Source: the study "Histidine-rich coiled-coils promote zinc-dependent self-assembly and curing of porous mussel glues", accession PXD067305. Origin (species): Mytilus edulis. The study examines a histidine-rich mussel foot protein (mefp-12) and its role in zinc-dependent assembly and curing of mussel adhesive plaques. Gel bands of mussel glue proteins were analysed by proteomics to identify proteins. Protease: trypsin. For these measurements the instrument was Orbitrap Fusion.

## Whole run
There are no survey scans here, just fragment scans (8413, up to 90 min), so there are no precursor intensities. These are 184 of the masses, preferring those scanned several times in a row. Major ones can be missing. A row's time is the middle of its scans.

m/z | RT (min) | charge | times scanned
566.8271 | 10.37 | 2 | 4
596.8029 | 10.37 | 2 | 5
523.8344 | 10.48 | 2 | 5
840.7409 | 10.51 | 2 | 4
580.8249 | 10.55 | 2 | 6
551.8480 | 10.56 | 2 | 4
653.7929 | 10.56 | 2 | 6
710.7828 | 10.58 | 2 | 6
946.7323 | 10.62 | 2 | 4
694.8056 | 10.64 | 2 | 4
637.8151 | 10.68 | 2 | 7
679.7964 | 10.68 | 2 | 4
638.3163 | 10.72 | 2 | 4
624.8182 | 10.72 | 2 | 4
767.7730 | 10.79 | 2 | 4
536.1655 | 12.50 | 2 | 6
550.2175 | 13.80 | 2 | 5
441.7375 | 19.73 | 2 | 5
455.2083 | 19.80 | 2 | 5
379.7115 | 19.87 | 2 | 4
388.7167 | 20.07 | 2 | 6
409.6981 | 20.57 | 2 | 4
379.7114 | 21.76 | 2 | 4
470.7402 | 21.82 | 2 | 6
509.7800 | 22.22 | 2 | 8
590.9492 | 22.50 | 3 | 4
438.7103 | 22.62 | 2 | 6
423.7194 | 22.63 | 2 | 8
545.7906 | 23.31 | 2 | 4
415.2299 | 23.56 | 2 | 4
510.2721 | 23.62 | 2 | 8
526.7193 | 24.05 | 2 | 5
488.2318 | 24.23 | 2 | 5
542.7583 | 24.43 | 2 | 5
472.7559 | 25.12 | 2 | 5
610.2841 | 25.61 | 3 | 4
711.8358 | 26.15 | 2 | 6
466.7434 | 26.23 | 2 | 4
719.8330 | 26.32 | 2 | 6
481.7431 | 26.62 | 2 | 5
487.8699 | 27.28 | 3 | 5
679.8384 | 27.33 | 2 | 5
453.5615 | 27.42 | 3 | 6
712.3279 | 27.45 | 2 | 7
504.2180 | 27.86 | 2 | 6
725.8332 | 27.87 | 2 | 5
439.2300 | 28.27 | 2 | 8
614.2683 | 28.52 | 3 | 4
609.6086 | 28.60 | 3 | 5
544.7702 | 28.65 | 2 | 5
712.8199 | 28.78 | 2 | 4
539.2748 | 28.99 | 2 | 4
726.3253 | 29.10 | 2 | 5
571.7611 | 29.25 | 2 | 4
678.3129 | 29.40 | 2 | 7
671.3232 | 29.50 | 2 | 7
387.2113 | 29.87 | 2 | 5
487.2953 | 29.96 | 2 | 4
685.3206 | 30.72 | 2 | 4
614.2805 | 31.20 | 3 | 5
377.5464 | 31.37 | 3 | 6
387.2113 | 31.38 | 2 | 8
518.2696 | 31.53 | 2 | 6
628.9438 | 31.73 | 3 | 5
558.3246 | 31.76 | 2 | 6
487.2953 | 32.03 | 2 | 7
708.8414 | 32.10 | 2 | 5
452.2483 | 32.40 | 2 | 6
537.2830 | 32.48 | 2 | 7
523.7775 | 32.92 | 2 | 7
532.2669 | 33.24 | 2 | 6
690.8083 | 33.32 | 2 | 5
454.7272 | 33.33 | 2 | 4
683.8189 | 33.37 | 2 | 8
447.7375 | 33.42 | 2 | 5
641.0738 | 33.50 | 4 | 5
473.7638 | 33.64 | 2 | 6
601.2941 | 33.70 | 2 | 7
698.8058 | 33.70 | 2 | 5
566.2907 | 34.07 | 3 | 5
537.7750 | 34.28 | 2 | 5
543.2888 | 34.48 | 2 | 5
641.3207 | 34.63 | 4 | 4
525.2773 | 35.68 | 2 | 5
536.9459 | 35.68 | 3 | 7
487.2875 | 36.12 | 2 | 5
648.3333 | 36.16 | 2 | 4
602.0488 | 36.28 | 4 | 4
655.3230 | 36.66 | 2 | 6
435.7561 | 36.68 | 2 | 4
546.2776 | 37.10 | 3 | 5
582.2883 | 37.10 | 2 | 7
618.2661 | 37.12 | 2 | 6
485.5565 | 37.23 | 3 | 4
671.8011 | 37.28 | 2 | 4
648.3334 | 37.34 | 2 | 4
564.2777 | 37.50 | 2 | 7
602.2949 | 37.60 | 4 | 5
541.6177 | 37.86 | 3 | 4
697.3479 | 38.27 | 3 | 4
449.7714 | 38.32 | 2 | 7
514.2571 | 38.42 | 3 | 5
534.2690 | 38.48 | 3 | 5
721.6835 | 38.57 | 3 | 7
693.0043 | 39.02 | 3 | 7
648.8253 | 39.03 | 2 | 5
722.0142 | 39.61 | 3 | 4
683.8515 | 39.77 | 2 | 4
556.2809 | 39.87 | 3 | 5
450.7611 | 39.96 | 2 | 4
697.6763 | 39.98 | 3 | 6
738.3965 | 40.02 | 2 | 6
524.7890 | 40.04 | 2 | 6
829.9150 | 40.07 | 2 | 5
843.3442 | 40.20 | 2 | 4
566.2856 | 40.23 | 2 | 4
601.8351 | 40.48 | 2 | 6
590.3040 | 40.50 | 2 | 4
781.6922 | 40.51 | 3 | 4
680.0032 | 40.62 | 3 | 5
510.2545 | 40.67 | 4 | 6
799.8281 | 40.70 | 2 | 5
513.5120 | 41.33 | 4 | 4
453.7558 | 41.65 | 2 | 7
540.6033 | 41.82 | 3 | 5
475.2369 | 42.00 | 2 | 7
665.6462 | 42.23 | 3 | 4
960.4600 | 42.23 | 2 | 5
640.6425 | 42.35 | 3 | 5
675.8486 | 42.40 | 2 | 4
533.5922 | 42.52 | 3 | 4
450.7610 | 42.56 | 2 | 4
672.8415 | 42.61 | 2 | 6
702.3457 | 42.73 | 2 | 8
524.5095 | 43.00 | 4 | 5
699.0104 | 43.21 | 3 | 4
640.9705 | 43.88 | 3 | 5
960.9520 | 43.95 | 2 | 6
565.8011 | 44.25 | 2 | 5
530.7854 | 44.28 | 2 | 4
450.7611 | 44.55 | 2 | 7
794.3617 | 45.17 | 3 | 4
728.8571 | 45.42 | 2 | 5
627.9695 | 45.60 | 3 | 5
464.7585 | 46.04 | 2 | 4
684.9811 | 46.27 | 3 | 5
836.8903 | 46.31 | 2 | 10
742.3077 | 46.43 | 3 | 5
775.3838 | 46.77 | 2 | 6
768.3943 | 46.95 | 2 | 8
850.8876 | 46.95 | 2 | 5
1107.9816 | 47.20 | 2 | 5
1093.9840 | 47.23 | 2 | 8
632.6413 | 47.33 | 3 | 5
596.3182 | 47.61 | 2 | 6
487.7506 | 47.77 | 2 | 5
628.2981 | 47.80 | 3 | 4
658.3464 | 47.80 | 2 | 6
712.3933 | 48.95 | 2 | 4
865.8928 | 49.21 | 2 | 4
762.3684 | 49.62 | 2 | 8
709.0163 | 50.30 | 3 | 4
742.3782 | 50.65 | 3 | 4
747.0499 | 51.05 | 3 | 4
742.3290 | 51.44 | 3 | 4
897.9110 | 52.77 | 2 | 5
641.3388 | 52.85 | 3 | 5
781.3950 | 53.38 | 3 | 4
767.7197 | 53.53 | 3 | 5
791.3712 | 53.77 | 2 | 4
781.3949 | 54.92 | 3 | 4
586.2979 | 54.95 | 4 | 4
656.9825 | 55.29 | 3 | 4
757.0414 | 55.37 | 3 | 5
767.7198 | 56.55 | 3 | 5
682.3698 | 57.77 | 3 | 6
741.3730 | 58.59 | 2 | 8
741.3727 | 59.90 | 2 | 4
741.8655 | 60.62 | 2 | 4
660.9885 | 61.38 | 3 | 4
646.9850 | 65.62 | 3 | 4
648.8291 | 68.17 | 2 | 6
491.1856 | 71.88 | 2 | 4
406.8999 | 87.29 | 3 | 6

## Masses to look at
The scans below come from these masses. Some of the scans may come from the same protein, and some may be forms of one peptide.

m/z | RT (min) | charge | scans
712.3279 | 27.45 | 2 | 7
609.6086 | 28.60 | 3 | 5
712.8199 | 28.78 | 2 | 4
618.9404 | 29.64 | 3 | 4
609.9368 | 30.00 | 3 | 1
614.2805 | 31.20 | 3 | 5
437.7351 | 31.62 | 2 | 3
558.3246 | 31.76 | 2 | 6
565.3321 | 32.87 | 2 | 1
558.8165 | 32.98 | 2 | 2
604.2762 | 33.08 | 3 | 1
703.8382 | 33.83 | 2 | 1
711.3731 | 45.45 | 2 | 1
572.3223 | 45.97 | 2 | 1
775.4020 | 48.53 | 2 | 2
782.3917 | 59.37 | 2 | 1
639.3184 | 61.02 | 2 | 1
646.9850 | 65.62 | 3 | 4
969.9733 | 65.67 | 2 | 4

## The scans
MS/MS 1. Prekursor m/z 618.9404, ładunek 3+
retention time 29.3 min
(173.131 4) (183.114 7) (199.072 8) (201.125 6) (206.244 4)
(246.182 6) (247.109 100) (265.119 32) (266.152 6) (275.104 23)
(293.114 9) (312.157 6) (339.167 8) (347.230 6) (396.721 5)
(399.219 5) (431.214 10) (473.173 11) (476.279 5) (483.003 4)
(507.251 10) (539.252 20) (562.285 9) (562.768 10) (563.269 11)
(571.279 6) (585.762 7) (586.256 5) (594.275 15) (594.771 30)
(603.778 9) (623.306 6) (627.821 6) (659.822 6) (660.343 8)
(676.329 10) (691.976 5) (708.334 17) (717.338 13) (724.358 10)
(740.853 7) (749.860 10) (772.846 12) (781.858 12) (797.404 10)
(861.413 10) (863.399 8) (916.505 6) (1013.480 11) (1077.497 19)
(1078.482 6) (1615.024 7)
First choice: EYES[Formyl]IQSEHTM[Oxidation]ETVK
Reliability: 0.90
From: Uncharacterized protein (MEDL_48358, A0A8S3TQ41)
Identified fragments: y2 246.18, y3 347.23, y4 476.28, y5 623.31, y5^2 312.16, y6 724.36, y7 861.41, y7^2 431.21, y9 1077.50, y9^2 539.25, y11^2 659.82, y12^2 717.34, y13^2 781.86, y14^2 863.40, b2 293.11, y9-CH4SO^2 507.25, y10-H2O^2 594.28, y10-NH3^2 594.77, y11-CH4SO^2 627.82, y12-H2O^2 708.33, y13-CH4SO^2 749.86, y13-H2O^2 772.85, b2-H2O 275.10, a2 265.12, internal-TV-H2O 183.11, internal-TV 201.13

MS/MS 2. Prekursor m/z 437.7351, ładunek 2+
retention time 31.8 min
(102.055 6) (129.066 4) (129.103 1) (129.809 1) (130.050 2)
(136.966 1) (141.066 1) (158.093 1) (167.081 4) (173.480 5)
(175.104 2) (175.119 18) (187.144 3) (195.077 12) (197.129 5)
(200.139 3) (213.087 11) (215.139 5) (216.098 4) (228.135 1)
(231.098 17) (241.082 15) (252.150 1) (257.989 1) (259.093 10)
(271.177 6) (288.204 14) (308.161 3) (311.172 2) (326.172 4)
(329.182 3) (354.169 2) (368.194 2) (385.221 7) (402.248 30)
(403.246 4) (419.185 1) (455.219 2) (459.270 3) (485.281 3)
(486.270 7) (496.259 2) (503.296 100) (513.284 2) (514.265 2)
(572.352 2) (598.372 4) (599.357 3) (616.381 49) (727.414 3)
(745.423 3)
First choice: EEITNLR
Reliability: 0.99
From: Uncharacterized protein (MEDL_48358, A0A8S3TQ41)
Identified fragments: y1 175.12, y2 288.20, y3 402.25, y4 503.30, y4^2 252.15, y5 616.38, y6 745.42, b2 259.09, y1-NH3 158.09, y2-NH3 271.18, y3-NH3 385.22, y4-H2O 485.28, y4-NH3 486.27, y5-H2O 598.37, y5-NH3 599.36, y6-H2O 727.41, b2-H2O 241.08, b3-H2O 354.17, b4-H2O 455.22, a1 102.06, a2 231.10, internal-IT-CO 187.14, internal-IT-H2O 197.13, internal-NL-CO 200.14, internal-IT 215.14, internal-TN 216.10, internal-NL 228.14, internal-ITN-H2O 311.17, internal-ITN 329.18

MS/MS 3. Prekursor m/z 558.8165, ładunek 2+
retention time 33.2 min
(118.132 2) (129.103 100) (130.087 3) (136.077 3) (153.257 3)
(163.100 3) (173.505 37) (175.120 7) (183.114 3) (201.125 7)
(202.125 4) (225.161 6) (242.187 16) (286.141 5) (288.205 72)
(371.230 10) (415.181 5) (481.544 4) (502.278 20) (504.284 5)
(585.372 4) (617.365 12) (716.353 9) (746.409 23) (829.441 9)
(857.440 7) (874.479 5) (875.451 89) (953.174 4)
First choice: LKEEITN[Deamidated]LR
Reliability: 0.99
From: Uncharacterized protein (MEDL_48358, A0A8S3TQ41)
Identified fragments: y1 175.12, y2 288.21, y4 504.28, y5 617.37, y6 746.41, y7 875.45, y8^2 502.28, b2 242.19, b3 371.23, b7 829.44, y7-H2O 857.44, b2-NH3 225.16

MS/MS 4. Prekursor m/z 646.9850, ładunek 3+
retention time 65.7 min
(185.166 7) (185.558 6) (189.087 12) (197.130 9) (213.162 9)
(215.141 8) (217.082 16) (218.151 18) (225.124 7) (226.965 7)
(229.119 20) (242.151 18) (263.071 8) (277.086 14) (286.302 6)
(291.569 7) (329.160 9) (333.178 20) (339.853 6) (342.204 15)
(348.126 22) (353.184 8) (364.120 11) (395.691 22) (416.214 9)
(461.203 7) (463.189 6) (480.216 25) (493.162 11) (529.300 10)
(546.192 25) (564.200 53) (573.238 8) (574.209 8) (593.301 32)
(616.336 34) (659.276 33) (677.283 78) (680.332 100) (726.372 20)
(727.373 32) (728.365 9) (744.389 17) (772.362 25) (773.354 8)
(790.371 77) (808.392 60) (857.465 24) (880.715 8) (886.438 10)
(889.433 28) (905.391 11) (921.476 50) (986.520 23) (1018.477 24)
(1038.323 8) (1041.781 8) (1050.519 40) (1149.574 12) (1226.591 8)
First choice: SEM[Oxidation]EAILVELQSLM[Oxidation]DAK
Reliability: 0.99
From: Uncharacterized protein (MEDL_48358, A0A8S3TQ41)
Identified fragments: y2 218.15, y3 333.18, y4 480.22, y5 593.30, y6 680.33, y7 808.39, y8 921.48, y9 1050.52, b2 217.08, b3 364.12, b4 493.16, b5 564.20, b6 677.28, b7 790.37, b8 889.43, b9 1018.48, y4-CH4SO 416.21, y4-NH3 463.19, y5-CH4SO 529.30, y6-CH4SO 616.34, y7-CH4SO 744.39, y7-H2O^2 395.69, y9-CH4SO 986.52, b5-H2O 546.19, b6-H2O 659.28, b7-CH4SO 726.37, b7-H2O 772.36, a2 189.09, internal-LV-CO 185.17, internal-LV 213.16, internal-VE 229.12, internal-LQ 242.15, internal-M[Oxidation]D 263.07, internal-EM[Oxidation] 277.09, internal-LVE 342.20, internal-M[Oxidation]EA 348.13

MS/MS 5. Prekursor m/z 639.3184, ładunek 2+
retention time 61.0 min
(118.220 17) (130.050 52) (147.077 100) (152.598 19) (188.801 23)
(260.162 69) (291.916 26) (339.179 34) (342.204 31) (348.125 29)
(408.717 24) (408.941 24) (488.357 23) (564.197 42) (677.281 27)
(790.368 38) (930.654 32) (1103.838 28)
Compared with scan 4, this peptide measures about 661.31 Da lighter. Shared peaks include that scan's b5, b6 and b7. Shifted by that mass: that scan's y7 to 147.08 (y1 here), y8 to 260.16 (y2 here).
First choice: SEM[Oxidation]EAILVELQ
Reliability: 0.99
From: Uncharacterized protein (MEDL_48358, A0A8S3TQ41)
Identified fragments: y1 147.08, y2 260.16, b5 564.20, b6 677.28, b7 790.37, y1-NH3 130.05, internal-LVE 342.20, internal-M[Oxidation]EA 348.13

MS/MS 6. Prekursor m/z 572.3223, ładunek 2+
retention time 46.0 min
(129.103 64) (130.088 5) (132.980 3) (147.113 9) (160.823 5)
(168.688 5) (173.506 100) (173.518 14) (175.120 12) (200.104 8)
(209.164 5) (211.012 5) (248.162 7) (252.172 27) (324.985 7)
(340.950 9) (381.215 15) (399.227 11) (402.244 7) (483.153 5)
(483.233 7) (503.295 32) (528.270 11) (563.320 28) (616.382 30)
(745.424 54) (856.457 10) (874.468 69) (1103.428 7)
Relative to scan 2, the neutral mass is about 269.17 Da heavier. Recurring here: scan 2's y1, y3, y4, y5 and y6. Moved by the same mass: that scan's b2 to 528.27 (b4 here).
First choice: [Formyl]-LKEEITNLR
Reliability: 0.85
Alternatives: something unlisted 0.15
From: Uncharacterized protein (MEDL_48358, A0A8S3TQ41)
Identified fragments: y1 175.12, y3 402.24, y4 503.30, y5 616.38, y6 745.42, y7 874.47, b3 399.23, b4 528.27, b2-H2O 252.17, b3-H2O 381.22, precursor-H2O^2 563.32

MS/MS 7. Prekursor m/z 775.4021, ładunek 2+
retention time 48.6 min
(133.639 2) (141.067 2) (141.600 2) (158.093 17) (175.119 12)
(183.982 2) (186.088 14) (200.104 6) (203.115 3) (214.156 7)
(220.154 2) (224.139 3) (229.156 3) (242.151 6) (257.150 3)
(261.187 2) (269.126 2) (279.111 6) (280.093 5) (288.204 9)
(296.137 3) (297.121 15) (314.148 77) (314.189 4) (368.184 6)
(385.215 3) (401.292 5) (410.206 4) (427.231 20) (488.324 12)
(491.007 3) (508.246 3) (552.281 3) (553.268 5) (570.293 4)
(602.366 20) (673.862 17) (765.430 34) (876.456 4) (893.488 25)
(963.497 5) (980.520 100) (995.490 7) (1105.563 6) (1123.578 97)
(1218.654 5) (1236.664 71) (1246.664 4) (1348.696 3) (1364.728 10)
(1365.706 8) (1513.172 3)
First choice: NAQLE[Methyl]SQYNSLLR
Reliability: 0.90
From: Uncharacterized protein (MEDL_48358, A0A8S3TQ41)
Identified fragments: y1 175.12, y2 288.20, y3 401.29, y4 488.32, y5 602.37, y6 765.43, y7 893.49, y8 980.52, y9 1123.58, y10 1236.66, y11 1364.73, b2 186.09, b3 314.15, b4 427.23, b5 570.29, y7-NH3 876.46, y8-NH3 963.50, y9-H2O 1105.56, y10-H2O 1218.65, y11-H2O^2 673.86, b3-H2O 296.14, b3-NH3 297.12, b4-NH3 410.21, b5-H2O 552.28, b5-NH3 553.27, a2 158.09, internal-AQ 200.10, internal-QL-CO 214.16, internal-LE[Methyl]-CO 229.16, internal-QL 242.15, internal-LE[Methyl] 257.15

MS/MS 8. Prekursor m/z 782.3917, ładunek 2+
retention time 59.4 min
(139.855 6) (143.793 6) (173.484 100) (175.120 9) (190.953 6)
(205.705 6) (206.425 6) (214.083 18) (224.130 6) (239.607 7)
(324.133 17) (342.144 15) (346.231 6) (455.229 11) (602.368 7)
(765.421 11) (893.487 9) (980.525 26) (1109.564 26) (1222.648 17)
Relative to scan 7, the neutral mass is about 13.98 Da heavier. Recurring here: that scan's y1, y5, y6, y7 and y8.
First choice: [Formyl]-NAQLESQYNSLLR
Reliability: 0.85
Alternatives: something unlisted 0.15
From: Uncharacterized protein (MEDL_48358, A0A8S3TQ41)
Identified fragments: y1 175.12, y5 602.37, y6 765.42, y7 893.49, y8 980.53, y9 1109.56, y10 1222.65, b2 214.08, b3 342.14, b4 455.23, b3-H2O 324.13

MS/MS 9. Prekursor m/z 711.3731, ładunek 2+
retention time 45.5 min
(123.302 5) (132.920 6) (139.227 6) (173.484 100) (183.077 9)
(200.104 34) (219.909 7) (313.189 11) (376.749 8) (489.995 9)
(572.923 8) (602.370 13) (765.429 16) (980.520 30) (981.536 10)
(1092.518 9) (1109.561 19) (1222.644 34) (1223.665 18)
Compared with scan 7, this peptide measures about 128.06 Da lighter. Shared peaks include that scan's y5, y6 and y8.
First choice: AQLESQYNSLLR
Reliability: 0.90
From: Uncharacterized protein (MEDL_48358, A0A8S3TQ41)
Identified fragments: y5 602.37, y6 765.43, y8 980.52, y9 1109.56, y10 1222.64, b2 200.10, b3 313.19, b2-NH3 183.08

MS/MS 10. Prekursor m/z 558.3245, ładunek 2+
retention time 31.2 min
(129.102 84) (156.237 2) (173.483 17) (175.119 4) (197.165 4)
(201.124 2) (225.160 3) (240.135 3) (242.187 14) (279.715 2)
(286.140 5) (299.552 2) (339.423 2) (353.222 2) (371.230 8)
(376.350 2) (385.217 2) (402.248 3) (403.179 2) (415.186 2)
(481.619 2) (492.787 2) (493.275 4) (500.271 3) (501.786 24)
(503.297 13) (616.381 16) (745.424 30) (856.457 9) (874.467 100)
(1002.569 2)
Against scan 3, this peptide measures about 0.98 Da lighter. Shared peaks include scan 3's b2, b3 and y1. Shifted by that mass, divided by the ion's charge: that scan's y4 to 503.30, y5 to 616.38, y6 to 745.42, y7 to 874.47, y8^2 to 501.79.
First choice: LKEEITNLR
Reliability: 0.99
From: Uncharacterized protein (MEDL_48358, A0A8S3TQ41)
Identified fragments: y1 175.12, y3 402.25, y4 503.30, y5 616.38, y6 745.42, y7 874.47, y8 1002.57, y8^2 501.79, b2 242.19, b3 371.23, b4 500.27, y3-NH3 385.22, y7-H2O 856.46, y8-NH3^2 493.28, b2-NH3 225.16, b3-H2O 353.22

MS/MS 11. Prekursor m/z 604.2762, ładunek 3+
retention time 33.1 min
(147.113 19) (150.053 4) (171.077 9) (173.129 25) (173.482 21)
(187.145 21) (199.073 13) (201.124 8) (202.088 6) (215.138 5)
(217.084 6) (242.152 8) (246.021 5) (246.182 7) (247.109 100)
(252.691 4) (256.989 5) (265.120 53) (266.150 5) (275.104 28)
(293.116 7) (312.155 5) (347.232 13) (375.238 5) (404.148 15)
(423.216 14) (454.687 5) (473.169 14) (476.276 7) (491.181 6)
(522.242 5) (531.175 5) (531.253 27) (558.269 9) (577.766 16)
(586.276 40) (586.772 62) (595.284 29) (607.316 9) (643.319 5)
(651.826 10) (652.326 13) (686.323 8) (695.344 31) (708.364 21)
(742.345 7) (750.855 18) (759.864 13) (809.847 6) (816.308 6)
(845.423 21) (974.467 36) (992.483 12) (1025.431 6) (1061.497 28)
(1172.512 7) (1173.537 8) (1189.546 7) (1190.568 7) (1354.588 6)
Against scan 1, the neutral mass is about 43.99 Da lighter. The peaks in common include that scan's b2, y2, y3 and y4. Shifted by that mass, divided by the ion's charge: scan 1's y12^2 to 695.34, y13^2 to 759.86.
First choice: EYESIQSEHTMETVK
Reliability: 0.99
From: Uncharacterized protein (MEDL_48358, A0A8S3TQ41)
Identified fragments: y1 147.11, y2 246.18, y3 347.23, y4 476.28, y5 607.32, y6 708.36, y7 845.42, y7^2 423.22, y8 974.47, y9 1061.50, y9^2 531.25, y10^2 595.28, y11^2 651.83, y12^2 695.34, y13^2 759.86, b2 293.12, y10-H2O^2 586.28, y10-NH3^2 586.77, y13-H2O^2 750.86, b2-H2O 275.10, b3-H2O 404.15, b4-H2O 491.18, a2 265.12, internal-SI-CO 173.13, internal-ES-H2O 199.07, internal-SI 201.12, internal-ES 217.08, internal-IQ 242.15, y11^2+i 652.33

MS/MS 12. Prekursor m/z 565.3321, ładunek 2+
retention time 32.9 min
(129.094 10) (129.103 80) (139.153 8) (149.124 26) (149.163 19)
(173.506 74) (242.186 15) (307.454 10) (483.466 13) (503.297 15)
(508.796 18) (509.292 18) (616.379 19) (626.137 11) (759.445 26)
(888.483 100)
Compared with scan 10, the neutral mass is about 14.02 Da heavier. The peaks in common include that scan's b2, y4 and y5. Shifted by that mass, divided by the ion's charge: scan 10's y6 to 759.45, y7 to 888.48, y8^2 to 508.80.
First choice: LKEE[Methyl]ITNLR
Reliability: 0.85
Alternatives: something unlisted 0.15
From: Uncharacterized protein (MEDL_48358, A0A8S3TQ41)
Identified fragments: y4 503.30, y5 616.38, y6 759.45, y7 888.48, y8^2 508.80, b2 242.19

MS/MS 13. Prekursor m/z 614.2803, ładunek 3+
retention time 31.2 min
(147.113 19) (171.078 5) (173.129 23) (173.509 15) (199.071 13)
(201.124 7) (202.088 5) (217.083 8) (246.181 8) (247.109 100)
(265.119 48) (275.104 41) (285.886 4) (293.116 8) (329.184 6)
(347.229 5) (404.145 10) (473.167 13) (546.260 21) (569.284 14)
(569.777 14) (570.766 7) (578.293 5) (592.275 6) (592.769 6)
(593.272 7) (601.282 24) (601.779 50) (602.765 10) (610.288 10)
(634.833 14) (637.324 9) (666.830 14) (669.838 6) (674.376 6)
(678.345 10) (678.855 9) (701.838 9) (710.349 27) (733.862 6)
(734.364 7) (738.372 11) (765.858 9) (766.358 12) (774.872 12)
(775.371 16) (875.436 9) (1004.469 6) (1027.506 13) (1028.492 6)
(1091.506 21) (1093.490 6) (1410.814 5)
Against scan 1, this peptide measures about 13.98 Da lighter. The peaks in common include that scan's b2, y2 and y3. Moved by the same mass, divided by the ion's charge: scan 1's y12^2 to 710.35, y13^2 to 774.87.
First choice: EYESIQSEHTM[Oxidation]E[Methyl]TVK
Reliability: 0.90
From: Uncharacterized protein (MEDL_48358, A0A8S3TQ41)
Identified fragments: y1 147.11, y2 246.18, y3 347.23, y5 637.32, y6 738.37, y7 875.44, y8 1004.47, y9 1091.51, y9^2 546.26, y10^2 610.29, y11^2 666.83, y12^2 710.35, y13^2 774.87, b2 293.12, b10^2 602.77, y6-CH4SO 674.38, y9-CH4SO 1027.51, y10-H2O^2 601.28, y10-NH3^2 601.78, y11-CH4SO^2 634.83, y12-CH4SO^2 678.35, y12-NH3^2 701.84, y13-H2O^2 765.86, y13-NH3^2 766.36, b2-H2O 275.10, b3-H2O 404.15, a2 265.12, internal-SI-CO 173.13, internal-ES-H2O 199.07, internal-SI 201.12, internal-ES 217.08, internal-SIQ 329.18, y13^2+i 775.37

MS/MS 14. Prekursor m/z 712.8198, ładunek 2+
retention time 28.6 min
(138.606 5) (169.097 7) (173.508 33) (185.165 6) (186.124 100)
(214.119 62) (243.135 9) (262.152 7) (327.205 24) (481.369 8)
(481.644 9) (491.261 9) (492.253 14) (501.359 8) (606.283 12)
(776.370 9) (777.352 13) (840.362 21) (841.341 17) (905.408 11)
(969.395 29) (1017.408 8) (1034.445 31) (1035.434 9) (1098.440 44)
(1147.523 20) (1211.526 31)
First choice: NVIEQ[Deamidated]SM[Oxidation]N[Deamidated]TQSR
Reliability: 0.80
Alternatives: NVIEQ[Deamidated]SM[Oxidation]NTQ[Deamidated]SR 0.10; NVIEQSM[Oxidation]N[Deamidated]TQ[Deamidated]SR 0.05
From: Uncharacterized protein (MEDL_48358, A0A8S3TQ41)
Identified fragments for the leading candidate: y2 262.15, y4 491.26, y5 606.28, y7 840.36, y8 969.40, y9 1098.44, y10 1211.53, b2 214.12, b3 327.21, b9 1035.43, y9-CH4SO 1034.45, y10-CH4SO 1147.52, a2 186.12, internal-IE 243.14

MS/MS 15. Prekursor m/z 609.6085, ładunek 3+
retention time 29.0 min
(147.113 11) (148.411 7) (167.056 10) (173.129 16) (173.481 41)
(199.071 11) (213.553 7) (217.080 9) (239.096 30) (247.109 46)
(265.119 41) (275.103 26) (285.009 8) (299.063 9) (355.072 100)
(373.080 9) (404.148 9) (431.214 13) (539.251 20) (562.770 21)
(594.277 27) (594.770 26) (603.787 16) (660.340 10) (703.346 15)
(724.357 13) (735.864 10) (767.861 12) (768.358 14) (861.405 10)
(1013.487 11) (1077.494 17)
Against scan 13, this peptide measures about 14.02 Da lighter. Recurring here: that scan's y1. Moved by the same mass, divided by the ion's charge: that scan's y6 to 724.36, y7 to 861.41, y9 to 1077.49, y9^2 to 539.25, y12^2 to 703.35.
First choice: EYESIQSEHTM[Oxidation]ETVK
Reliability: 0.90
From: Uncharacterized protein (MEDL_48358, A0A8S3TQ41)
Identified fragments: y1 147.11, y6 724.36, y7 861.41, y7^2 431.21, y9 1077.49, y9^2 539.25, y12^2 703.35, y13^2 767.86, y10-H2O^2 594.28, y10-NH3^2 594.77, y13-CH4SO^2 735.86, b2-H2O 275.10, b3-H2O 404.15, a2 265.12, y13^2+i 768.36

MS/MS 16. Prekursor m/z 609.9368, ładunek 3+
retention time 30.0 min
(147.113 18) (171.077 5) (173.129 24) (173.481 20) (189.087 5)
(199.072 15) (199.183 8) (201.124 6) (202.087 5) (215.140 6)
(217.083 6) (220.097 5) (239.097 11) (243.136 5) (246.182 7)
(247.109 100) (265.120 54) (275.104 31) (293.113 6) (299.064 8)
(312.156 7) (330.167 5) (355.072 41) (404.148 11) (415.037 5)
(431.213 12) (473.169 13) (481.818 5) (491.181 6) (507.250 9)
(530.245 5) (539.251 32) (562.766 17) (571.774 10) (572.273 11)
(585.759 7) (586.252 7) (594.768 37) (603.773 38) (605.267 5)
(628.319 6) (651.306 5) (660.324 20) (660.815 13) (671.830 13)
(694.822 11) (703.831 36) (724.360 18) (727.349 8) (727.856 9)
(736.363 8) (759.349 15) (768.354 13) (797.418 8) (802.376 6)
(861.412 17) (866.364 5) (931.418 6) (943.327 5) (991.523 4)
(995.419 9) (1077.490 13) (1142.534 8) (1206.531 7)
Against scan 15, the neutral mass is about 0.98 Da heavier. The peaks in common include scan 15's y1, y6, y7, y7^2, y9 and y9^2. Moved by the same mass, divided by the ion's charge: that scan's y12^2 to 703.83, y13^2 to 768.35.
First choice: EYESIQ[Deamidated]SEHTM[Oxidation]ETVK
Reliability: 0.99
From: Uncharacterized protein (MEDL_48358, A0A8S3TQ41)
Identified fragments: y1 147.11, y2 246.18, y5^2 312.16, y6 724.36, y7 861.41, y7^2 431.21, y9 1077.49, y9^2 539.25, y10 1206.53, y10^2 603.77, y11^2 660.32, y12^2 703.83, y13^2 768.35, b2 293.11, y7-CH4SO 797.42, y9-CH4SO^2 507.25, y9-H2O^2 530.25, y10-CH4SO 1142.53, y10-CH4SO^2 571.77, y10-H2O^2 594.77, y11-CH4SO^2 628.32, y11-H2O^2 651.31, y12-CH4SO^2 671.83, y12-H2O^2 694.82, y13-H2O^2 759.35, b2-H2O 275.10, b3-H2O 404.15, b4-H2O 491.18, a2 265.12, internal-SI-CO 173.13, internal-ES-CO 189.09, internal-ES-H2O 199.07, internal-SI 201.12, internal-IQ[Deamidated]-CO 215.14, internal-ES 217.08, internal-IQ[Deamidated] 243.14, internal-ESI 330.17, y10-CH4SO^2+i 572.27

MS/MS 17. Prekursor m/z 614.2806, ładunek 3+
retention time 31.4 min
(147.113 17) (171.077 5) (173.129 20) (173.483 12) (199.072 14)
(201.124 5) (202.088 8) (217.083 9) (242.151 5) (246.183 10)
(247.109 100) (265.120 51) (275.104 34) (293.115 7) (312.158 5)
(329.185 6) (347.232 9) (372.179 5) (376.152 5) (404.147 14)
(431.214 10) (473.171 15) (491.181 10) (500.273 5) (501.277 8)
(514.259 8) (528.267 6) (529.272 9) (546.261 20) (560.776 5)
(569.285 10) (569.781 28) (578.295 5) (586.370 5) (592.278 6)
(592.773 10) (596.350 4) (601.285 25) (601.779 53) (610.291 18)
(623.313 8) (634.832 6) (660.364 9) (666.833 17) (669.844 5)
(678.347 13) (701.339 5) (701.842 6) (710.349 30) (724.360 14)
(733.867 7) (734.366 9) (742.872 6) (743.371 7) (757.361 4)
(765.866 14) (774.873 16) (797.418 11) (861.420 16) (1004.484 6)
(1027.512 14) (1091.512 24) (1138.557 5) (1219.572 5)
Same precursor as scan 13 and at about the same time. A modification may sit on another residue here, which would move the fragments between the two sites. Shared peaks include that scan's y3, y8, y9, y9^2, y10^2, y11^2, y12^2 and y13^2.
First choice: EYESIQSE[Methyl]HTM[Oxidation]ETVK
Reliability: 0.90
From: Uncharacterized protein (MEDL_48358, A0A8S3TQ41)
Identified fragments: y1 147.11, y2 246.18, y3 347.23, y5 623.31, y5^2 312.16, y6 724.36, y7 861.42, y7^2 431.21, y8 1004.48, y9 1091.51, y9^2 546.26, y10 1219.57, y10^2 610.29, y11^2 666.83, y12^2 710.35, y13^2 774.87, b2 293.12, y6-CH4SO 660.36, y7-CH4SO 797.42, y9-CH4SO 1027.51, y9-CH4SO^2 514.26, y10-H2O^2 601.29, y10-NH3^2 601.78, y11-CH4SO^2 634.83, y12-CH4SO^2 678.35, y12-H2O^2 701.34, y12-NH3^2 701.84, y13-CH4SO^2 742.87, y13-H2O^2 765.87, b2-H2O 275.10, b3-H2O 404.15, b4-H2O 491.18, a2 265.12, internal-SI-CO 173.13, internal-ES-H2O 199.07, internal-SI 201.12, internal-ES 217.08, internal-IQ 242.15, internal-SIQ 329.19, y13-CH4SO^2+i 743.37

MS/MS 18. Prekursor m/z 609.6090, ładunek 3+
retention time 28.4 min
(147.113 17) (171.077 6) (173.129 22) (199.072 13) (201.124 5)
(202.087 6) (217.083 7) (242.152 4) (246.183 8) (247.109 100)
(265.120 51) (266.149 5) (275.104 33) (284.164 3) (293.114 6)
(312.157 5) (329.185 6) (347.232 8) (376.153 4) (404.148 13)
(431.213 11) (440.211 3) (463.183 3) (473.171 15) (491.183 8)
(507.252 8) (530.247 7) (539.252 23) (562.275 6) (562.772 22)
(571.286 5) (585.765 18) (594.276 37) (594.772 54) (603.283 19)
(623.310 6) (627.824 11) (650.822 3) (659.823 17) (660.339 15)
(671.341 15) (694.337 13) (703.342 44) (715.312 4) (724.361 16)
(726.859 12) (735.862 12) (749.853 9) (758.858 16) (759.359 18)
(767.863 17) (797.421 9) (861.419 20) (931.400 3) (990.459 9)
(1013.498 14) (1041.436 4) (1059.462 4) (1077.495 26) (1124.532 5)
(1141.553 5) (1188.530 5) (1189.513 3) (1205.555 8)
The same precursor as scan 15. Recurring here: that scan's y1, y6, y7, y7^2, y9, y9^2, y12^2 and y13^2.
First choice: EYESIQSEHTM[Oxidation]ETVK
Reliability: 0.99
From: Uncharacterized protein (MEDL_48358, A0A8S3TQ41)
Identified fragments: y1 147.11, y2 246.18, y3 347.23, y5 623.31, y5^2 312.16, y6 724.36, y7 861.42, y7^2 431.21, y8 990.46, y9 1077.50, y9^2 539.25, y10 1205.56, y10^2 603.28, y11^2 659.82, y12^2 703.34, y13^2 767.86, b2 293.11, y7-CH4SO 797.42, y9-CH4SO 1013.50, y9-CH4SO^2 507.25, y9-H2O^2 530.25, y10-CH4SO 1141.55, y10-NH3 1188.53, y10-CH4SO^2 571.29, y10-H2O^2 594.28, y10-NH3^2 594.77, y11-CH4SO^2 627.82, y11-H2O^2 650.82, y12-CH4SO^2 671.34, y12-H2O^2 694.34, y13-CH4SO^2 735.86, y13-H2O^2 758.86, b2-H2O 275.10, b3-H2O 404.15, b4-H2O 491.18, a2 265.12, internal-SI-CO 173.13, internal-ES-H2O 199.07, internal-SI 201.12, internal-ES 217.08, internal-IQ 242.15, internal-SIQ 329.19, y13-H2O^2+i 759.36

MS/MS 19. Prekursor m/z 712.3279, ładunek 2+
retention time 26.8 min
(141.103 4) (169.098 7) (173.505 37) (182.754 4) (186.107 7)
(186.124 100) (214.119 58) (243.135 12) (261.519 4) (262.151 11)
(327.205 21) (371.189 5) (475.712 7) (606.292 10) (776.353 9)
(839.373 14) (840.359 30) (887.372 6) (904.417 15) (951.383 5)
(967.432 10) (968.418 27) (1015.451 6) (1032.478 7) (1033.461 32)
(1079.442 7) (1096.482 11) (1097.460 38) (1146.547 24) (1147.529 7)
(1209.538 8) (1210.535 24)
First choice: NVIEQSM[Oxidation]N[Deamidated]TQSR
Reliability: 0.50
Alternatives: NVIEQSM[Oxidation]NTQ[Deamidated]SR 0.45
From: Uncharacterized protein (MEDL_48358, A0A8S3TQ41)
Identified fragments for the leading candidate: y2 262.15, y5 606.29, y7 840.36, y8 968.42, y9 1097.46, y10 1210.54, b2 214.12, b3 327.21, y8-CH4SO 904.42, y8-NH3 951.38, y8-H2O^2 475.71, y9-CH4SO 1033.46, y9-H2O 1079.44, y10-CH4SO 1146.55, a2 186.12, internal-IE 243.14

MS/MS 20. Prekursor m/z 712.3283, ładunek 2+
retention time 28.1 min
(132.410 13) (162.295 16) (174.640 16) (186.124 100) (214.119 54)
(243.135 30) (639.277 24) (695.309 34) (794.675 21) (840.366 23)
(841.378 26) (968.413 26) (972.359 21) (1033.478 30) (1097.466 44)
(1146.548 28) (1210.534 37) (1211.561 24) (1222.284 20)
First choice: NVIEQSM[Oxidation]N[Deamidated]TQSR
Reliability: 0.50
Alternatives: NVIEQSM[Oxidation]NTQ[Deamidated]SR 0.35; something unlisted 0.15
From: Uncharacterized protein (MEDL_48358, A0A8S3TQ41)
Identified fragments for the leading candidate: y7 840.37, y8 968.41, y9 1097.47, y10 1210.53, b2 214.12, y10-CH4SO 1146.55, a2 186.12, internal-IE 243.14

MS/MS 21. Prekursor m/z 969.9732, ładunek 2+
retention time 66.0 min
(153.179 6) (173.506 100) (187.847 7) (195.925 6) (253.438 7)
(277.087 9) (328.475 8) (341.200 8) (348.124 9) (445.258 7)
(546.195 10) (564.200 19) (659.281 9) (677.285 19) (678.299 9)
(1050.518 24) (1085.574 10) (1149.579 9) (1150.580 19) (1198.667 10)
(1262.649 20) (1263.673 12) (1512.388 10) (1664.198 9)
The same neutral mass as scan 4, in a different charge state and at about the same time. The peaks in common include scan 4's b5, b6 and y9.
First choice: SEM[Oxidation]EAILVELQSLM[Oxidation]DAK
Reliability: 0.90
From: Uncharacterized protein (MEDL_48358, A0A8S3TQ41)
Identified fragments: y9 1050.52, y10 1149.58, b5 564.20, b6 677.29, y11-CH4SO 1198.67, internal-M[Oxidation]EA 348.12

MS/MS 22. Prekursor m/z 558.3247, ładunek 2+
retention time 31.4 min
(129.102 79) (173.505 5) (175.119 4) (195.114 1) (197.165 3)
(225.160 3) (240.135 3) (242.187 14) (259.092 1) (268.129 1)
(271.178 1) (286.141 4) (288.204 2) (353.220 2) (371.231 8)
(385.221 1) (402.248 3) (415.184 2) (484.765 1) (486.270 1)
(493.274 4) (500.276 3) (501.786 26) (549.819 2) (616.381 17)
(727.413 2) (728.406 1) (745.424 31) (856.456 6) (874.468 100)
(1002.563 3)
Same precursor as scan 10 and at about the same time. The peaks in common include scan 10's b4, y1, y3, y5, y6, y7, y8 and y8^2.
First choice: LKEEITNLR
Reliability: 0.99
From: Uncharacterized protein (MEDL_48358, A0A8S3TQ41)
Identified fragments: y1 175.12, y2 288.20, y3 402.25, y5 616.38, y6 745.42, y7 874.47, y8 1002.56, y8^2 501.79, b2 242.19, b3 371.23, b4 500.28, y2-NH3 271.18, y3-NH3 385.22, y4-NH3 486.27, y6-H2O 727.41, y7-H2O 856.46, y8-NH3^2 493.27, b2-NH3 225.16, b3-H2O 353.22, precursor-NH3^2 549.82, internal-EE 259.09

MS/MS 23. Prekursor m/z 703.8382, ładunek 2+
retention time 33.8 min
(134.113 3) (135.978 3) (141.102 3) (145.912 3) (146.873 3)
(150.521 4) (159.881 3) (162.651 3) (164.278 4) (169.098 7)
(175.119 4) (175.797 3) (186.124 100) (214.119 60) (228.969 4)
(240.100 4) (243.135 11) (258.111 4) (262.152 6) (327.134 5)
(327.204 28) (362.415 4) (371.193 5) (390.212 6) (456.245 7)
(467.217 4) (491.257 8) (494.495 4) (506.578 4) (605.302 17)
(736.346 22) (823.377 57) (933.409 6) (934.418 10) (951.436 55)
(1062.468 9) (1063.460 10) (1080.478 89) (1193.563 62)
First choice: NVIEQSMNTQSR
Reliability: 0.99
From: Uncharacterized protein (MEDL_48358, A0A8S3TQ41)
Identified fragments: y1 175.12, y2 262.15, y3 390.21, y4 491.26, y5 605.30, y6 736.35, y7 823.38, y8 951.44, y9 1080.48, y10 1193.56, b2 214.12, b3 327.20, b4 456.25, y8-NH3 934.42, y8-H2O^2 467.22, y9-H2O 1062.47, y9-NH3 1063.46, a2 186.12, internal-EQ-H2O 240.10, internal-IE 243.14, internal-EQ 258.11, internal-IEQ 371.19

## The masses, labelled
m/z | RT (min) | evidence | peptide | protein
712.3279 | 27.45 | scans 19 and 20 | NVIEQSM[Oxidation]N[Deamidated]TQSR (site uncertain) | Uncharacterized protein (A0A8S3TQ41)
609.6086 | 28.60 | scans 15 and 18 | EYESIQSEHTM[Oxidation]ETVK | Uncharacterized protein (A0A8S3TQ41)
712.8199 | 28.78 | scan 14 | NVIEQ[Deamidated]SM[Oxidation]N[Deamidated]TQSR (site uncertain) | Uncharacterized protein (A0A8S3TQ41)
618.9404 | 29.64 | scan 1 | EYES[Formyl]IQSEHTM[Oxidation]ETVK | Uncharacterized protein (A0A8S3TQ41)
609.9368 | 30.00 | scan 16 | EYESIQ[Deamidated]SEHTM[Oxidation]ETVK | Uncharacterized protein (A0A8S3TQ41)
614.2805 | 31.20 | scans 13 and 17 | EYESIQSE[Methyl]HTM[Oxidation]ETVK | Uncharacterized protein (A0A8S3TQ41)
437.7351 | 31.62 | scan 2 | EEITNLR | Uncharacterized protein (A0A8S3TQ41)
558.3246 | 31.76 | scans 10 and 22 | LKEEITNLR | Uncharacterized protein (A0A8S3TQ41)
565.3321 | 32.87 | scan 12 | LKEE[Methyl]ITNLR | Uncharacterized protein (A0A8S3TQ41)
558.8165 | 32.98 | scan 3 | LKEEITN[Deamidated]LR | Uncharacterized protein (A0A8S3TQ41)
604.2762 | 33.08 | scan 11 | EYESIQSEHTMETVK | Uncharacterized protein (A0A8S3TQ41)
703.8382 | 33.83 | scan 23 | NVIEQSMNTQSR | Uncharacterized protein (A0A8S3TQ41)
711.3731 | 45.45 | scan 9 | AQLESQYNSLLR | Uncharacterized protein (A0A8S3TQ41)
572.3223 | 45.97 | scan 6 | [Formyl]-LKEEITNLR | Uncharacterized protein (A0A8S3TQ41)
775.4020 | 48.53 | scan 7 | NAQLE[Methyl]SQYNSLLR | Uncharacterized protein (A0A8S3TQ41)
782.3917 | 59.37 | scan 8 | [Formyl]-NAQLESQYNSLLR | Uncharacterized protein (A0A8S3TQ41)
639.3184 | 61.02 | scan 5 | SEM[Oxidation]EAILVELQ | Uncharacterized protein (A0A8S3TQ41)
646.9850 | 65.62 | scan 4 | SEM[Oxidation]EAILVELQSLM[Oxidation]DAK | Uncharacterized protein (A0A8S3TQ41)
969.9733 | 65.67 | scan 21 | SEM[Oxidation]EAILVELQSLM[Oxidation]DAK | Uncharacterized protein (A0A8S3TQ41)

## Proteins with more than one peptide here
- Scans 1, 2, 3, 4, 5, 6, 7, 8, 9, 10, 11, 12, 13, 14, 15, 16, 17, 18, 19, 20, 21, 22 and 23: 8 peptides of Uncharacterized protein (MEDL_48358, A0A8S3TQ41). These scans cover residues 386-439 and 1158-1169 of its 1320 residues.